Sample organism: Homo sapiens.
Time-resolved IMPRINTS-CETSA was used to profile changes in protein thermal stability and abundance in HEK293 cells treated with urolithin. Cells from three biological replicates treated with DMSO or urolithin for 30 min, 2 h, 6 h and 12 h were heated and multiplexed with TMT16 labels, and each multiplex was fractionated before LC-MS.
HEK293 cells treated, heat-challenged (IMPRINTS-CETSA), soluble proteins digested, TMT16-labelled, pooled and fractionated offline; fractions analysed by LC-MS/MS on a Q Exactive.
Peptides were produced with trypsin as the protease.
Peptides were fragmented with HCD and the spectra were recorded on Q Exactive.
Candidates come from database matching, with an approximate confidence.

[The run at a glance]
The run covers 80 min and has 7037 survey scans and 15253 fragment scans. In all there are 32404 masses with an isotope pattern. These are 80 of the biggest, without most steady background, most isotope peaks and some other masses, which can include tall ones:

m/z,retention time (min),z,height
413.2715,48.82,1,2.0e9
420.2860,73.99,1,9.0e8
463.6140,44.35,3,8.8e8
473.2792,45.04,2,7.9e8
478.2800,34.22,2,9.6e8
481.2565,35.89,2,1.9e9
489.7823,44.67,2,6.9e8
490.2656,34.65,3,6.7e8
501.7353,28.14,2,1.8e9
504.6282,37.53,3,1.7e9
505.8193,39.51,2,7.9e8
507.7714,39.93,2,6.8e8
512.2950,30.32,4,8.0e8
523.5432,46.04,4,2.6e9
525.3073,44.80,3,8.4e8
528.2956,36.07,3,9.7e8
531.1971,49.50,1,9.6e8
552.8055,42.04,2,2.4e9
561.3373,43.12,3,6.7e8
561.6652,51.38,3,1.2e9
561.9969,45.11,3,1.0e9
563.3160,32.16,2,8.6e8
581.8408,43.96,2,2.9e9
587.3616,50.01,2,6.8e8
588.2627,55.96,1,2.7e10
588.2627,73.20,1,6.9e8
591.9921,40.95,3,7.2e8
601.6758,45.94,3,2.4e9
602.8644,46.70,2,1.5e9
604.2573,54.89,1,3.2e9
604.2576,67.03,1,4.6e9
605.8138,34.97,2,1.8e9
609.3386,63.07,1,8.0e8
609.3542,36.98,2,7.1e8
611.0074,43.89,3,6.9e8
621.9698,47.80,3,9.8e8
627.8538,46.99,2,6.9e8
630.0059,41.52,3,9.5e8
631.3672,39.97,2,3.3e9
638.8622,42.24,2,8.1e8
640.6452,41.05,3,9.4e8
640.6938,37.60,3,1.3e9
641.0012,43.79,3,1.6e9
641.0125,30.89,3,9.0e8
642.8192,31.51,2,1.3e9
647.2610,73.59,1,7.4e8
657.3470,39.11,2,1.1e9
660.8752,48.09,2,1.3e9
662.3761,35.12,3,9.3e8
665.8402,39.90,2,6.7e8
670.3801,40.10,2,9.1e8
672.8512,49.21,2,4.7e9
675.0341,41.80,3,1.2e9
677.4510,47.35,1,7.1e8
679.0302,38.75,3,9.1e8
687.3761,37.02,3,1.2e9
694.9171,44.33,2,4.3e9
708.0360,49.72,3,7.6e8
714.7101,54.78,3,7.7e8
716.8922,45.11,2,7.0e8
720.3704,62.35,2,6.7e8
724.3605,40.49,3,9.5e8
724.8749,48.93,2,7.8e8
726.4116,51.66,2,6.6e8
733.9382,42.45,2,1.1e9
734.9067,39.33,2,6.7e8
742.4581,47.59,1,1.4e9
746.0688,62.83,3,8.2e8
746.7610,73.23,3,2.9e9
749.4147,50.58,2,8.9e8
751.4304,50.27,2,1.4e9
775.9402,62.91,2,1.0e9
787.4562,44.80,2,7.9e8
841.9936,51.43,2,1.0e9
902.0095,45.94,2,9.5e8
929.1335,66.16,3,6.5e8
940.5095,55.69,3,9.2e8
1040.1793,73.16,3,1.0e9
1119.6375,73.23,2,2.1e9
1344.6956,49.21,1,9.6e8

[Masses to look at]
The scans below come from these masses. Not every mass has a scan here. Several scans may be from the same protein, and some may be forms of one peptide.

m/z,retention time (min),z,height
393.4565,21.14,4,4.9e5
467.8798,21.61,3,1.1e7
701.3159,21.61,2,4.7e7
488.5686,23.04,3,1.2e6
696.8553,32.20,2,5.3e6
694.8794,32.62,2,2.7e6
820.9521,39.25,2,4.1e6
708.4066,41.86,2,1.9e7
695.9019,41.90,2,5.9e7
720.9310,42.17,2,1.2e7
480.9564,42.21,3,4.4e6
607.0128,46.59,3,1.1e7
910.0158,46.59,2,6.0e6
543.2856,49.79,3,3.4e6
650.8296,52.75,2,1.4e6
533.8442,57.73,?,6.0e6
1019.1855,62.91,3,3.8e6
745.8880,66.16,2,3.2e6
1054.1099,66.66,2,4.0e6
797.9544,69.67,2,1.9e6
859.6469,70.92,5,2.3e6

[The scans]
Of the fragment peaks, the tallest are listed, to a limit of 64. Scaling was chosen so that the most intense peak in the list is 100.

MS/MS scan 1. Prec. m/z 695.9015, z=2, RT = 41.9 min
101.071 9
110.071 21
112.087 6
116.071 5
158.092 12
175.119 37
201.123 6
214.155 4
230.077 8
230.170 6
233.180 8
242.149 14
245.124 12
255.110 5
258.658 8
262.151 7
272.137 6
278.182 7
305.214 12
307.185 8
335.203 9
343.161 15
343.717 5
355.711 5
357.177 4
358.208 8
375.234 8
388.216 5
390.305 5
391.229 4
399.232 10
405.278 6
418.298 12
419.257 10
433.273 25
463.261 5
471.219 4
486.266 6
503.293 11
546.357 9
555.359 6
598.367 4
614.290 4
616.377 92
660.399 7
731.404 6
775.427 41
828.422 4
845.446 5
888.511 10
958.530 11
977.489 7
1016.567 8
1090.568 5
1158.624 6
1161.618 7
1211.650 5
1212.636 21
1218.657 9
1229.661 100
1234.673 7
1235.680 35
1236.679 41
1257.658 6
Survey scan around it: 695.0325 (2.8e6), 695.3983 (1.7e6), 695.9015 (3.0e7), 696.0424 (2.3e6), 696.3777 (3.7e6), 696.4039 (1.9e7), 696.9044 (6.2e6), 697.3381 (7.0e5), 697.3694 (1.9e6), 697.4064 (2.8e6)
Best match: (tmtpro)-QINDIQLSR
Reliability: very high, 99%
Protein: Eukaryotic translation initiation factor 3 subunit I (EIF3I, Q13347)
Identified fragments: 616.38: y5, 775.43: b4, 175.12: y1, 433.27: b1, 343.16: internal-IND, 242.15: internal-IQ, 305.21: tag ion, 245.12: y2-NH3, 158.09: y1-NH3, 958.53: y8, 503.29: y4, 888.51: b5, 546.36: b2, 101.07: Q immonium, 375.23: y3, 1016.57: b6, 230.08: internal-ND, 358.21: y3-NH3, 262.15: y2, 660.40: b3, 731.40: y6, 405.28: a1, 112.09: R-NH3 immonium, 486.27: y4-NH3, 201.12: internal-LS, 845.45: y7, 357.18: internal-DIQ, 828.42: y7-NH3, 471.22: internal-NDIQ, 214.16: internal-IQ-CO, 598.37: y5-H2O

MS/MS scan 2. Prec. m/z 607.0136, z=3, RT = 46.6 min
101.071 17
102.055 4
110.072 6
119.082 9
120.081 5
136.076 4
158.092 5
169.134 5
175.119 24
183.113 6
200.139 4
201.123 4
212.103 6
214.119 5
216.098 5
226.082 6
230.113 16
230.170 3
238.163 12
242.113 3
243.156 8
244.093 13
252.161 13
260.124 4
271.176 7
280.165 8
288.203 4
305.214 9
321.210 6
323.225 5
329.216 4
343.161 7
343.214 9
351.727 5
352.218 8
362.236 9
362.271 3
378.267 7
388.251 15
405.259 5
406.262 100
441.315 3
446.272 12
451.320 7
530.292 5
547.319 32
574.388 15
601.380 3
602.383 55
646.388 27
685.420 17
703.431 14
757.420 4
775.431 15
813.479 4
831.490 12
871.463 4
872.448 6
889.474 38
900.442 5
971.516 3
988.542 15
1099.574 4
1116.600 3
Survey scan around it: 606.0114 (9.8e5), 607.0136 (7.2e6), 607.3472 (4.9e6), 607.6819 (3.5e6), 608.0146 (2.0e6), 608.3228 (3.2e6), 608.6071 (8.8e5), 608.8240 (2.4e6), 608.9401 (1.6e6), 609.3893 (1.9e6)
Best match: (tmtpro)-TPVTQVNEVTGTLR
Reliability: very high, 99%
Protein: Large ribosomal subunit protein mL49 (MRPL49, Q13405)
Identified fragments: 406.26: b1, 602.38: b3, 889.47: y8, 547.32: y5, 646.39: y6, 175.12: y1, 685.42: b4-H2O, 101.07: Q immonium, 230.11: internal-TQ, 574.39: a3, 988.54: y9, 775.43: y7, 703.43: b4, 244.09: internal-NE, 831.49: b5, 446.27: y4, 305.21: tag ion, 271.18: y2-NH3, 343.16: internal-VNE, 378.27: a1, 872.45: y8-NH3, 183.11: internal-VT-H2O, 212.10: internal-TQ-H2O, 226.08: internal-NE-H2O, 216.10: internal-NE-CO, 158.09: y1-NH3, 214.12: internal-VN, 530.29: y5-NH3, 201.12: internal-VT, 813.48: b5-H2O, 757.42: y7-H2O, 102.06: E immonium, 288.20: y2, 1099.57: y10-NH3, 260.12: internal-TGT, 871.46: y8-H2O, 242.11: internal-TGT-H2O, 1116.60: y10, 971.52: y9-NH3

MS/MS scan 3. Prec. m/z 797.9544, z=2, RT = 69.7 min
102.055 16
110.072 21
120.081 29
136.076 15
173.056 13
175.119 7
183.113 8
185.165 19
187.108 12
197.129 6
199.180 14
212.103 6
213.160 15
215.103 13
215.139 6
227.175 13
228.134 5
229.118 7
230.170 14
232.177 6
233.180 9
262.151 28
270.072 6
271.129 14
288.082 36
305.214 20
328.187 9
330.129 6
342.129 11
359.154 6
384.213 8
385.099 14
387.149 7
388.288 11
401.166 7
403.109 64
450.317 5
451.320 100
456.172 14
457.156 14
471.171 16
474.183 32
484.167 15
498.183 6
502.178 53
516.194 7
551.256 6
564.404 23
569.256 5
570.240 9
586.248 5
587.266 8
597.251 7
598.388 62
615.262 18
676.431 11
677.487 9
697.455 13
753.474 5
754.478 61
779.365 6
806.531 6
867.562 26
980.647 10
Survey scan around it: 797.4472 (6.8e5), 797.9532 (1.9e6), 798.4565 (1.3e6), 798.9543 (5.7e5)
Best match: DGDDVIIIGVFK(tmtpro)
Reliability: very high, 99%
Protein: Protein disulfide-isomerase A4 (PDIA4, P13667)
Identified fragments: 451.32: y1, 403.11: b4, 598.39: y2, 754.48: y4, 502.18: b5, 288.08: b3, 474.18: a5, 120.08: F immonium, 867.56: y5, 305.21: tag ion, 185.17: internal-VI-CO, 615.26: b6, 213.16: internal-VI, 484.17: b5-H2O, 199.18: internal-II-CO, 385.10: b4-H2O, 173.06: b2, 215.10: internal-DV, 227.18: internal-II, 697.46: y3, 187.11: internal-DV-CO, 980.65: y6, 328.19: internal-DVI, 587.27: a6, 597.25: b6-H2O, 387.15: internal-GDDV, 330.13: internal-DDV, 270.07: b3-H2O

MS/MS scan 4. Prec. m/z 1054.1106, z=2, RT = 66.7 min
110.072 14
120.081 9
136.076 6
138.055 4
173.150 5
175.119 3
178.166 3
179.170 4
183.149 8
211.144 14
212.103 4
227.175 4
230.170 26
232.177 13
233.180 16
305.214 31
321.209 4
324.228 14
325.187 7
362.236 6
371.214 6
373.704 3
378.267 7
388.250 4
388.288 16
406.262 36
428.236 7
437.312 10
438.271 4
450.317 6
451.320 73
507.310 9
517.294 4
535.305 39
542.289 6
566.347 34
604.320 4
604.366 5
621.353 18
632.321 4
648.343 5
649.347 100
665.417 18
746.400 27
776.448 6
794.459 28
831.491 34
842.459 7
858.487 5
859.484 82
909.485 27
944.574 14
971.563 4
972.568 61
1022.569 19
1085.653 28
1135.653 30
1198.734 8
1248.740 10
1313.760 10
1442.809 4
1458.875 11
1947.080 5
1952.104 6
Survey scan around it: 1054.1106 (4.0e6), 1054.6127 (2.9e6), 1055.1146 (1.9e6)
Best match: (tmtpro)-TENPLILIDEVDK(tmtpro)
Reliability: very high, 99%
Protein: Lon protease homolog, mitochondrial (LONP1, P36776)
Identified fragments: 649.35: b3, 859.48: b5, 451.32: y1, 972.57: b6, 535.31: b2, 406.26: b1, 831.49: a5, 566.35: y2, 305.21: tag ion, 1135.65: y7, 1085.65: b7, 794.46: y4, 909.49: y5, 746.40: b4, 1022.57: y6, 621.35: a3, 665.42: y3, 324.23: internal-PLI, 211.14: internal-PL, 944.57: a6, 1458.88: y10, 437.31: internal-PLIL, 1313.76: b9, 1248.74: y8, 507.31: a2, 183.15: internal-PL-CO, 1198.73: b8, 842.46: b5-NH3, 378.27: a1, 325.19: internal-NPL, 776.45: y4-H2O, 212.10: internal-NP, 1442.81: b10, 227.18: internal-LI, 517.29: b2-H2O, 438.27: internal-NPLI, 632.32: b3-NH3

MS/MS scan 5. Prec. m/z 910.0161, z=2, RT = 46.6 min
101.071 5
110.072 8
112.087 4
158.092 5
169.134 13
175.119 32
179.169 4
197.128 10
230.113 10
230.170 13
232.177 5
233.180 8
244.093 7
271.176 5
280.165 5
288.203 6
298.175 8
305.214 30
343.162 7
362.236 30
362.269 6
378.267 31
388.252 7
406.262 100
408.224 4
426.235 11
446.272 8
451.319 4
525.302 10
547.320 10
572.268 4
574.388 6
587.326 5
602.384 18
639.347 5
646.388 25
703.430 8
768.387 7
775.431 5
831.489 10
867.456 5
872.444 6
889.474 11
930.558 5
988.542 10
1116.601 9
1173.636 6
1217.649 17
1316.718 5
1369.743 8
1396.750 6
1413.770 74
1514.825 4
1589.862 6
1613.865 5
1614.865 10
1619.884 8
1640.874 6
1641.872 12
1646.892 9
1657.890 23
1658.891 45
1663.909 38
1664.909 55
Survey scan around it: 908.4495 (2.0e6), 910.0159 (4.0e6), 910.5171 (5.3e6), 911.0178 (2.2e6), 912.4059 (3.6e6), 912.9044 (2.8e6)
Same neutral mass as scan 2, in a different charge state and at about the same time. The peaks in common include that scan's y2, y4, y5, y6, y7, y8, y9 and y10.
Best match: (tmtpro)-TPVTQVNEVTGTLR
Reliability: very high, 99%
Protein: Large ribosomal subunit protein mL49 (MRPL49, Q13405)
Identified fragments: 406.26: b1, 1413.77: y13, 175.12: y1, 378.27: a1, 305.21: tag ion, 646.39: y6, 602.38: b3, 1217.65: y11, 169.13: internal-PV-CO, 889.47: y8, 426.24: internal-PVTQ, 547.32: y5, 230.11: internal-TQ, 525.30: internal-PVTQV, 831.49: b5, 197.13: internal-PV, 988.54: y9, 1116.60: y10, 446.27: y4, 703.43: b4, 298.18: internal-PVT, 343.16: internal-VNE, 244.09: internal-NE, 872.44: y8-NH3, 1396.75: y13-NH3, 1173.64: b8, 288.20: y2, 574.39: a3, 158.09: y1-NH3, 1316.72: y12, 271.18: y2-NH3, 775.43: y7, 930.56: b6, 280.17: internal-PVT-H2O, 639.35: internal-PVTQVN, 101.07: Q immonium, 112.09: R-NH3 immonium

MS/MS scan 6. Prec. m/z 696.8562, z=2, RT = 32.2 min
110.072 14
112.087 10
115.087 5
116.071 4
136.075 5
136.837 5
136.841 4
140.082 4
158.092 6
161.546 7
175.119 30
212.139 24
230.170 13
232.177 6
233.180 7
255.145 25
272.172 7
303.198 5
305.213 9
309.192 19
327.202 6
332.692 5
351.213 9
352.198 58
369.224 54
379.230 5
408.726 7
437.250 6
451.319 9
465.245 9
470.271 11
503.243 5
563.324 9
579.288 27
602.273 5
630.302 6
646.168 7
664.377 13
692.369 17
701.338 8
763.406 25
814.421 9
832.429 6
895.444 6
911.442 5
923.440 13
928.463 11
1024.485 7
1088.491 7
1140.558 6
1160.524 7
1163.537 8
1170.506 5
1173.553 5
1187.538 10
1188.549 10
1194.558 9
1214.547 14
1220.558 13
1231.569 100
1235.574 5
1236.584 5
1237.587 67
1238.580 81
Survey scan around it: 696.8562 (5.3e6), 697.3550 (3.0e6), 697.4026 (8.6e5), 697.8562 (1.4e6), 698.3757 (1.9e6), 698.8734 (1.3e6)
Best match: (tmtpro)-C(cam)NLAC(cam)TPPR
Reliability: very high, 99%
Protein: Large proline-rich protein BAG6 (BAG6, P46379)
Identified fragments: 352.20: y3-NH3, 369.22: y3, 175.12: y1, 579.29: b2, 255.15: y2-NH3, 763.41: b4, 692.37: b3, 664.38: a3, 923.44: b5, 928.46: y8, 470.27: y4, 112.09: R-NH3 immonium, 465.25: b1, 305.21: tag ion, 814.42: y7, 351.21: y3-H2O, 701.34: y6, 1024.49: b6, 272.17: y2, 158.09: y1-NH3, 630.30: y5, 895.44: a5, 437.25: a1, 911.44: y8-NH3

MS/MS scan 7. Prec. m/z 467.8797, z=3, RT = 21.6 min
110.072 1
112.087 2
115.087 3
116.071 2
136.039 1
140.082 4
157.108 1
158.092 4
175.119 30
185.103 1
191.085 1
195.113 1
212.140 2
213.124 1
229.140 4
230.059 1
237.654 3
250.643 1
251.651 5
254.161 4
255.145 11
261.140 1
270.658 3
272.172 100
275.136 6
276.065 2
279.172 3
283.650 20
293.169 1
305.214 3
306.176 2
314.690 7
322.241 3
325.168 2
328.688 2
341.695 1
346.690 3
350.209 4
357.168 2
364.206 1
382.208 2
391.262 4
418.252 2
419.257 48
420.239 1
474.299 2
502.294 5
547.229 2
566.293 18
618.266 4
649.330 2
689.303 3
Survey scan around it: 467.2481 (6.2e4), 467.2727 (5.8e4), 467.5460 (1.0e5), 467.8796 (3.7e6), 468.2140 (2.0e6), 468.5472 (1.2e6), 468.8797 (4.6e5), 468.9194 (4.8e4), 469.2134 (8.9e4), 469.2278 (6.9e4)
Best match: (tmtpro)-NM(ox)M(ox)AAC(cam)DPR
Reliability: very high, 99%
Protein: Tubulin beta-4B chain (TUBB4B, P68371) (or a close relative)
Identified fragments: 272.17: y2, 419.26: b1, 175.12: y1, 566.29: b2, 255.15: y2-NH3, 502.29: b2-CH4SO, 158.09: y1-NH3, 391.26: a1, 254.16: y2-H2O, 618.27: y5, 305.21: tag ion, 689.30: y6, 112.09: R-NH3 immonium, 547.23: y4, 276.07: internal-C(cam)D, 649.33: b3-CH4SO, 157.11: y1-H2O

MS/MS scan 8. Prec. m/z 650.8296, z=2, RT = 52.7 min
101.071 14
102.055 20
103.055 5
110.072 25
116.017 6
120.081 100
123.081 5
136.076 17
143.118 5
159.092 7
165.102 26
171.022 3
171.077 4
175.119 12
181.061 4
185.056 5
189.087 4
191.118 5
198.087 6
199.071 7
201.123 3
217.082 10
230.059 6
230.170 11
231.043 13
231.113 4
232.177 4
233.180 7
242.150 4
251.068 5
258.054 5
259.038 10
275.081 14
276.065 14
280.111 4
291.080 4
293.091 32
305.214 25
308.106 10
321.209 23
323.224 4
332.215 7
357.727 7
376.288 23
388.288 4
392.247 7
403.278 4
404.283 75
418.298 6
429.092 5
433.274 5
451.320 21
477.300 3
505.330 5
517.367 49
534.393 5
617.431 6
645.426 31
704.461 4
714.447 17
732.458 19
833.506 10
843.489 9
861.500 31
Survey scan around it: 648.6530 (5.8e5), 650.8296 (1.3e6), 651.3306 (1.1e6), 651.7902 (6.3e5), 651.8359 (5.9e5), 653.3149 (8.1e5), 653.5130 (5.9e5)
Best match: (tmtpro)-VLQSEFC(cam)N
Reliability: very high, 98%
Protein: Protein lin-7 homolog C (LIN7C, Q9NUP9)
Identified fragments: 120.08: F immonium, 404.28: b1, 517.37: b2, 293.09: y2, 645.43: b3, 861.50: b5, 305.21: tag ion, 376.29: a1, 102.06: E immonium, 732.46: b4, 714.45: b4-H2O, 275.08: y2-H2O, 101.07: Q immonium, 276.07: y2-NH3, 217.08: internal-SE, 833.51: a5, 308.11: internal-FC(cam), 843.49: b5-H2O, 199.07: internal-SE-H2O, 617.43: a3, 704.46: a4, 280.11: internal-FC(cam)-CO, 242.15: internal-LQ, 189.09: internal-SE-CO

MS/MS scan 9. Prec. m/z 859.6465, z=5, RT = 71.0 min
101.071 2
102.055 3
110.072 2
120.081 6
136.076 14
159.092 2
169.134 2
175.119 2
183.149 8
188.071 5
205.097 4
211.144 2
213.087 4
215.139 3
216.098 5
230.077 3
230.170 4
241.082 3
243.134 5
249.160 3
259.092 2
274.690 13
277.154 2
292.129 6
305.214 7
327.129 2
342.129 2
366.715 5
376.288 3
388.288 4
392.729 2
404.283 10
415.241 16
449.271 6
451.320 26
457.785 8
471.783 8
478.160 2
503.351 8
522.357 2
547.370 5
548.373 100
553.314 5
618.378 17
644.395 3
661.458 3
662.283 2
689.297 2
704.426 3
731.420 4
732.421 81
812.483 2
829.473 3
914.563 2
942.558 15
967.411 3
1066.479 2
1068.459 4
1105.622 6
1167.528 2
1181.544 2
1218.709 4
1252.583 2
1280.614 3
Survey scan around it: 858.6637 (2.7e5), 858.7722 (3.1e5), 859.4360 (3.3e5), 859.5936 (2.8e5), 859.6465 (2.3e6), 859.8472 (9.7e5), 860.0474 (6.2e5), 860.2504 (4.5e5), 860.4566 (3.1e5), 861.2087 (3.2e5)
Best match: (tmtpro)-VVDNPIYLSDM(ox)GAALTGAESHELQDVLEETNIPK(tmtpro) isolated at M+1
Reliability: high, 85%
Protein: Lon protease homolog, mitochondrial (LONP1, P36776)
Identified fragments: 548.37: y2, 732.42: b4, 451.32: y1, 618.38: b3, 942.56: b6, 136.08: Y immonium, 274.69: y2++, 404.28: b1, 183.15: internal-PI-CO, 503.35: b2, 305.21: tag ion, 1105.62: b7, 243.13: internal-EL, 216.10: internal-TN, 1218.71: b8, 249.16: internal-IY-CO, 829.47: b5, 215.14: internal-LT, 661.46: y3, 241.08: internal-EE-H2O, 376.29: a1, 102.06: E immonium, 704.43: a4, 230.08: internal-DN, 259.09: internal-EE, 110.07: H immonium, 101.07: Q immonium, 327.13: internal-DNP, 277.15: internal-IY, 914.56: a6, 211.14: internal-PI

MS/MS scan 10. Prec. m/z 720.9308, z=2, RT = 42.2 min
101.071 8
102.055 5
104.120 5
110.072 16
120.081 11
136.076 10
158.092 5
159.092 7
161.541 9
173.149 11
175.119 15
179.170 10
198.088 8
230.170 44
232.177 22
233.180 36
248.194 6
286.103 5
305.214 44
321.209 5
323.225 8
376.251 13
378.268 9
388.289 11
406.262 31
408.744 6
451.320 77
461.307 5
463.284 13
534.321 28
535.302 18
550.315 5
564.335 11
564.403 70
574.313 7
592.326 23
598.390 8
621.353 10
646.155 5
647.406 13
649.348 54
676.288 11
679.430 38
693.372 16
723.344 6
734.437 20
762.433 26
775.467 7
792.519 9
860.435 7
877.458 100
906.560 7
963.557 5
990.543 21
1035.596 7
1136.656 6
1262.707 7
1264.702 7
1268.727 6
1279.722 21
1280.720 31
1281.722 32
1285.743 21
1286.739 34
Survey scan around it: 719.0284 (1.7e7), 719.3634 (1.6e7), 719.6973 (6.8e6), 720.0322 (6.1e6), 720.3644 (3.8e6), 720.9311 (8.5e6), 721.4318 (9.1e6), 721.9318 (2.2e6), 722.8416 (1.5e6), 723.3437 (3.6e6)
Best match: (tmtpro)-TENIDIK(tmtpro)
Reliability: very high, 99%
Protein: Geranylgeranyl pyrophosphate synthase (GGPS1, O95749)
Identified fragments: 877.46: b5, 451.32: y1, 564.40: y2, 649.35: b3, 305.21: tag ion, 679.43: y3, 406.26: b1, 762.43: b4, 990.54: b6, 734.44: a4, 535.30: b2, 621.35: a3, 792.52: y4, 378.27: a1, 1035.60: y6, 906.56: y5, 860.44: b5-NH3, 102.06: E immonium

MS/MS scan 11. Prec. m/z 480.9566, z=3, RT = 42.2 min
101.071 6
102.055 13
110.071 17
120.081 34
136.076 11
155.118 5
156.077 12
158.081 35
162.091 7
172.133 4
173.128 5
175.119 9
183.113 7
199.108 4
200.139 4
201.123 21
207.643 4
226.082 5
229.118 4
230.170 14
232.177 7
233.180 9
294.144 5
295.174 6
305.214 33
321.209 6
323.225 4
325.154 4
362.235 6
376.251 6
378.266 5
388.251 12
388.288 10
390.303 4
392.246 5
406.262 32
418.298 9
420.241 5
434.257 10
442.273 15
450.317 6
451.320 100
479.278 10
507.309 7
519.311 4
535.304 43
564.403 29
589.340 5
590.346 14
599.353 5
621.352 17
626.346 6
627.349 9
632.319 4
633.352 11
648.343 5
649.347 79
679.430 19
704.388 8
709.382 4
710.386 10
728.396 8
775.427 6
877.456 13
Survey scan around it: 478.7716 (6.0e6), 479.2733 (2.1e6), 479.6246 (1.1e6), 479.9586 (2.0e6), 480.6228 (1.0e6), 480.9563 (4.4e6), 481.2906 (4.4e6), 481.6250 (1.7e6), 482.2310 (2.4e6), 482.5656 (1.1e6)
The same neutral mass as scan 10, in a different charge state and at about the same time. The peaks in common include that scan's b1, b2, b3, b5, y1, y2 and y3.
Best match: (tmtpro)-TENIDIK(tmtpro)
Reliability: very high, 98%
Protein: Geranylgeranyl pyrophosphate synthase (GGPS1, O95749)
Identified fragments: 451.32: y1, 649.35: b3, 535.30: b2, 305.21: tag ion, 406.26: b1, 564.40: y2, 201.12: internal-ID-CO, 679.43: y3, 621.35: a3, 877.46: b5, 102.06: E immonium, 388.25: y4-NH3++, 507.31: a2, 378.27: a1, 632.32: b3-NH3, 229.12: internal-ID

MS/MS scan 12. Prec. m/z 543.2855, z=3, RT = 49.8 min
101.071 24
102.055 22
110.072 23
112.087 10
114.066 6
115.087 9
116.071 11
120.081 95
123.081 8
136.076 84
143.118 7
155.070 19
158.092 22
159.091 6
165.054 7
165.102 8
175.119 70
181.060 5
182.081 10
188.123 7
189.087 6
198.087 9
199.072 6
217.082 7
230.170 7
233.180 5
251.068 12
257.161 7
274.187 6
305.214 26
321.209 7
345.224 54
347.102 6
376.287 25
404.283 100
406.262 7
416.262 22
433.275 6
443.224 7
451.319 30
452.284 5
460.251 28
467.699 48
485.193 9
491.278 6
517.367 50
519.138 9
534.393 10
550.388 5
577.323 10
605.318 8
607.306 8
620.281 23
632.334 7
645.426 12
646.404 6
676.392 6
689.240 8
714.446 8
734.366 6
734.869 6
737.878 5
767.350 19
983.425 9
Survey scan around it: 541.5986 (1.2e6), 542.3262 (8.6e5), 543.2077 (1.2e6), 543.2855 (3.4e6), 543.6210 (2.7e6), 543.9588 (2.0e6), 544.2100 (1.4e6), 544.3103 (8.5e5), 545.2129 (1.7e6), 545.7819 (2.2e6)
Compared with scan 8, this peptide measures about 327.19 Da heavier. Recurring here: scan 8's b1, b2 and b3. Moved by the same mass: that scan's y2 to 620.28 (y5 here).
Best match: (tmtpro)-VLQSEFC(cam)N(deam)AVR
Reliability: very high, 99%
Protein: Protein lin-7 homolog C (LIN7C, Q9NUP9)
Identified fragments: 404.28: b1, 120.08: F immonium, 175.12: y1, 345.22: y3, 517.37: b2, 460.25: y4, 305.21: tag ion, 376.29: a1, 101.07: Q immonium, 620.28: y5, 158.09: y1-NH3, 102.06: E immonium, 767.35: y6, 645.43: b3, 112.09: R-NH3 immonium, 983.43: y8, 714.45: b4-H2O, 257.16: y2-NH3, 443.22: y4-NH3, 217.08: internal-SE, 199.07: internal-SE-H2O, 347.10: internal-C(cam)N(deam)A, 189.09: internal-SE-CO, 274.19: y2

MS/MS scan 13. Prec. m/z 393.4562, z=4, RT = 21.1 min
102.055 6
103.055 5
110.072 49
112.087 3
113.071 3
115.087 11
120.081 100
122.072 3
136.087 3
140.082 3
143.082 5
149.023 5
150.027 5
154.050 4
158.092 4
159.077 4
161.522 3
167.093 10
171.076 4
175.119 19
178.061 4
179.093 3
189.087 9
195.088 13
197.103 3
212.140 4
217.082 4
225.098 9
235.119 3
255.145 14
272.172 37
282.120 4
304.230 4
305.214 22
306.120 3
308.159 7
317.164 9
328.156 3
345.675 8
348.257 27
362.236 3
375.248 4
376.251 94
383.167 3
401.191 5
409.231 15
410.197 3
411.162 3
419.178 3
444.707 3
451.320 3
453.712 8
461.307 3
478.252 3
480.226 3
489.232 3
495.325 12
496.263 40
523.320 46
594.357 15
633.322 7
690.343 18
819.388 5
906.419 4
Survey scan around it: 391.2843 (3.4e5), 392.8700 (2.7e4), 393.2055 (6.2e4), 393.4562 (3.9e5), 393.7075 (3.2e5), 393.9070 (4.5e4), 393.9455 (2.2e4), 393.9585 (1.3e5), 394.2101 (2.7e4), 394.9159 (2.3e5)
Best match: (tmtpro)-AFAASEGHSHPR
Reliability: very high, 99%
Protein: Protein lin-7 homolog C (LIN7C, Q9NUP9) (or a close relative)
Identified fragments: 120.08: F immonium, 376.25: b1, 110.07: H immonium, 523.32: b2, 496.26: y4, 272.17: y2, 348.26: a1, 305.21: tag ion, 175.12: y1, 690.34: y6, 409.23: y3, 594.36: b3, 255.15: y2-NH3, 195.09: internal-GH, 495.33: a2, 115.09: internal-AA-CO, 167.09: internal-GH-CO, 189.09: internal-SE-CO, 317.16: y5++, 225.10: internal-HS, 345.68: y6++, 453.71: y8++, 633.32: y5, 308.16: y5-H2O++, 102.06: E immonium, 143.08: internal-AA, 819.39: y7, 401.19: y7-H2O++, 159.08: internal-AS, 158.09: y1-NH3, 906.42: y8, 282.12: internal-GHS, 217.08: internal-SE, 411.16: internal-SEGH, 489.23: y9++, 419.18: internal-GHSH, 235.12: internal-HP, 478.25: y4-H2O, 112.09: R-NH3 immonium, 410.20: y7++, 197.10: internal-HS-CO, 444.71: y8-H2O++, 480.23: y9-H2O++

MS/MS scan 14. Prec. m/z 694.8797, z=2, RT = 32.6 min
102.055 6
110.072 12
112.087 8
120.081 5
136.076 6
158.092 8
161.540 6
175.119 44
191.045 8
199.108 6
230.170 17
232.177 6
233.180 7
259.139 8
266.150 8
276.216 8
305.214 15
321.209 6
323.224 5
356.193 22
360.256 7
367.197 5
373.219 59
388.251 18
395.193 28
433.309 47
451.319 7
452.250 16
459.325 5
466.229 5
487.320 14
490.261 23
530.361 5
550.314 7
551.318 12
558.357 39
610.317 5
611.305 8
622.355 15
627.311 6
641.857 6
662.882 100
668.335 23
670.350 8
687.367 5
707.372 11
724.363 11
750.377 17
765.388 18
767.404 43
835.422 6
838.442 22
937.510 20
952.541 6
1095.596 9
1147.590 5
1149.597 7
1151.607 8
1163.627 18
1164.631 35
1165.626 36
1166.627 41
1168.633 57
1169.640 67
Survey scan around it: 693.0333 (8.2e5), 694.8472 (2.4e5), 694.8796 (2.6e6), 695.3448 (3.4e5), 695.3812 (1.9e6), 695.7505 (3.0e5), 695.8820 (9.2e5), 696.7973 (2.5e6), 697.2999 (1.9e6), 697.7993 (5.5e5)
Best match: (tmtpro)-M(ox)VAPPAEPTR
Reliability: very high, 99%
Protein: LIM domain-binding protein 1 (LDB1, Q86U70) (or a close relative)
Identified fragments: 662.88: p-CH4SO++, 373.22: y3, 175.12: y1, 767.40: y7, 558.36: b3-CH4SO, 395.19: internal-PPAE, 838.44: y8, 356.19: y3-NH3, 937.51: y9, 750.38: y7-NH3, 452.25: b1, 305.21: tag ion, 622.36: b3, 487.32: b2-CH4SO, 551.32: b2, 259.14: y2-NH3, 112.09: R-NH3 immonium, 158.09: y1-NH3, 670.35: y6, 266.15: internal-APP, 952.54: b7-CH4SO, 102.06: E immonium

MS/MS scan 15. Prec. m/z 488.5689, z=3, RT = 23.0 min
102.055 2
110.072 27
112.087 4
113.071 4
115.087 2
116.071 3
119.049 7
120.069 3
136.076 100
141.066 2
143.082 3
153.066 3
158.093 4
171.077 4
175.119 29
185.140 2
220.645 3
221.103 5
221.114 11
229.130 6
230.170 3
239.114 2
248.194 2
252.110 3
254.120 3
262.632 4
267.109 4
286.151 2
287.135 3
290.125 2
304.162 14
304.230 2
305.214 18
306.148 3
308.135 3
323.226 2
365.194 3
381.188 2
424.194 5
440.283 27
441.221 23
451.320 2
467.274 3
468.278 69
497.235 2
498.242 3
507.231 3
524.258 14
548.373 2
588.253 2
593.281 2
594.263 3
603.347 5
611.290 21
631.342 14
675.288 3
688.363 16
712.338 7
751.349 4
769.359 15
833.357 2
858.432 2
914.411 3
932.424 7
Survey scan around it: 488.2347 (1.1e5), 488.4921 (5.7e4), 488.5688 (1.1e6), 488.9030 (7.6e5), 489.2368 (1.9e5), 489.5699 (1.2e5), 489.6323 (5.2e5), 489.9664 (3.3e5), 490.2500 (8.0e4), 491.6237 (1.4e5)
Best match: (tmtpro)-YYGTSM(ox)HER
Reliability: very high, 99%
Protein: Carnosine N-methyltransferase (CARNMT1, Q8N4J0)
Identified fragments: 136.08: Y immonium, 468.28: b1, 175.12: y1, 110.07: H immonium, 440.28: a1, 441.22: y3, 611.29: y5-CH4SO, 305.21: tag ion, 688.36: b3, 769.36: y7-CH4SO, 304.16: y2, 524.26: y4-CH4SO, 631.34: b2, 221.11: y3++, 712.34: y6-CH4SO, 932.42: y8-CH4SO, 424.19: y3-NH3, 603.35: a2, 112.09: R-NH3 immonium, 158.09: y1-NH3, 267.11: internal-HE, 675.29: y5, 287.14: y2-NH3, 102.06: E immonium, 588.25: y4, 858.43: b5-H2O, 286.15: y2-H2O, 833.36: y7, 239.11: internal-HE-CO

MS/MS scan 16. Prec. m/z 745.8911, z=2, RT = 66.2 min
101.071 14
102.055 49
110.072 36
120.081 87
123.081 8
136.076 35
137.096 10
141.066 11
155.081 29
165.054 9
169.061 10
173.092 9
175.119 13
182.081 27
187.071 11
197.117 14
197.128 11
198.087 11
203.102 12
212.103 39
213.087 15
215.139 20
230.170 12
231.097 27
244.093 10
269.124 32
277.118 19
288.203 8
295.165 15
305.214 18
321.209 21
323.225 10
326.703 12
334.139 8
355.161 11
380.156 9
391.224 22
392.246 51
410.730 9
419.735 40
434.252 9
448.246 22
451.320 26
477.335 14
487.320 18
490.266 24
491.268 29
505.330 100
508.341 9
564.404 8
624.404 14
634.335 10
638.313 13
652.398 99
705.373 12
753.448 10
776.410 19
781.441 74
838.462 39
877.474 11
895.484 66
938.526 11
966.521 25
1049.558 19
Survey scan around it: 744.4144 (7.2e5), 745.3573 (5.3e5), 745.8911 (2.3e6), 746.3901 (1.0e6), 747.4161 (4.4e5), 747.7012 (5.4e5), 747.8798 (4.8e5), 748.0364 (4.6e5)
Best match: (tmtpro)-SIFEGGATELY
Reliability: very high, 99%
Protein: LIM domain-binding protein 1 (LDB1, Q86U70)
Identified fragments: 505.33: b2, 652.40: b3, 120.08: F immonium, 781.44: b4, 895.48: b6, 392.25: b1, 102.06: E immonium, 838.46: b5, 136.08: Y immonium, 155.08: internal-AT-H2O, 182.08: y1, 231.10: internal-TE, 966.52: b7, 277.12: internal-FE, 1049.56: b8-H2O, 305.21: tag ion, 487.32: b2-H2O, 295.17: y2, 213.09: internal-TE-H2O, 477.34: a2, 624.40: a3, 203.10: internal-TE-CO, 938.53: a7, 187.07: internal-EG, 877.47: b6-H2O, 753.45: a4, 169.06: internal-EG-H2O, 244.09: internal-EGG, 173.09: internal-AT, 334.14: internal-FEG

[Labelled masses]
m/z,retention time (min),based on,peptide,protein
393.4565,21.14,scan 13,(tmtpro)-AFAASEGHSHPR,LIN7C (or a close relative)
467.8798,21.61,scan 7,(tmtpro)-NM(ox)M(ox)AAC(cam)DPR,TUBB4B (or a close relative)
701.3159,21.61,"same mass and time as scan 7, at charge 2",(tmtpro)-NM(ox)M(ox)AAC(cam)DPR,TUBB4B (or a close relative)
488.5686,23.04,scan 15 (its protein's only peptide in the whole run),(tmtpro)-YYGTSM(ox)HER,CARNMT1 (rests on one peptide)
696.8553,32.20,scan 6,(tmtpro)-C(cam)NLAC(cam)TPPR,BAG6
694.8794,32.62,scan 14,(tmtpro)-M(ox)VAPPAEPTR,LDB1 (or a close relative)
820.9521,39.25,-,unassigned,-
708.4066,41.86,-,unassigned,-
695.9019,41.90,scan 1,(tmtpro)-QINDIQLSR,EIF3I
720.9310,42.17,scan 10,(tmtpro)-TENIDIK(tmtpro),GGPS1
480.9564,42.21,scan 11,(tmtpro)-TENIDIK(tmtpro),GGPS1
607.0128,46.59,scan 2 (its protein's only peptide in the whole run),(tmtpro)-TPVTQVNEVTGTLR,MRPL49 (rests on one peptide)
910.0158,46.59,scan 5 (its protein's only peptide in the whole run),(tmtpro)-TPVTQVNEVTGTLR,MRPL49 (rests on one peptide)
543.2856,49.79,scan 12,(tmtpro)-VLQSEFC(cam)N(deam)AVR,LIN7C
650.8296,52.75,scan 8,(tmtpro)-VLQSEFC(cam)N,LIN7C
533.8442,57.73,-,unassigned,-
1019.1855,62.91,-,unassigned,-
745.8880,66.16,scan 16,(tmtpro)-SIFEGGATELY,LDB1
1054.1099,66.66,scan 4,(tmtpro)-TENPLILIDEVDK(tmtpro),LONP1
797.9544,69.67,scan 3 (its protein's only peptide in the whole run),DGDDVIIIGVFK(tmtpro),PDIA4 (rests on one peptide)
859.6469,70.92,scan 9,(tmtpro)-VVDNPIYLSDM(ox)GAALTGAESHELQDVLEETNIPK(tmtpro) isolated at M+1,LONP1

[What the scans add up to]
- Scans 4 and 9: 2 peptides of Lon protease homolog, mitochondrial (LONP1, P36776). These scans cover residues 324-357 and 582-594 of its 959 residues.
- Scans 8, 12 and 13: 3 peptides of Protein lin-7 homolog C (LIN7C, Q9NUP9). These scans cover residues 41-51 and 81-92 of its 197 residues. 1 of the peptides could also come from a close relative.
- Scans 14 and 16: 2 peptides of LIM domain-binding protein 1 (LDB1, Q86U70). These scans cover residues 130-140 and 281-290 of its 411 residues. 1 of the peptides could also come from a close relative.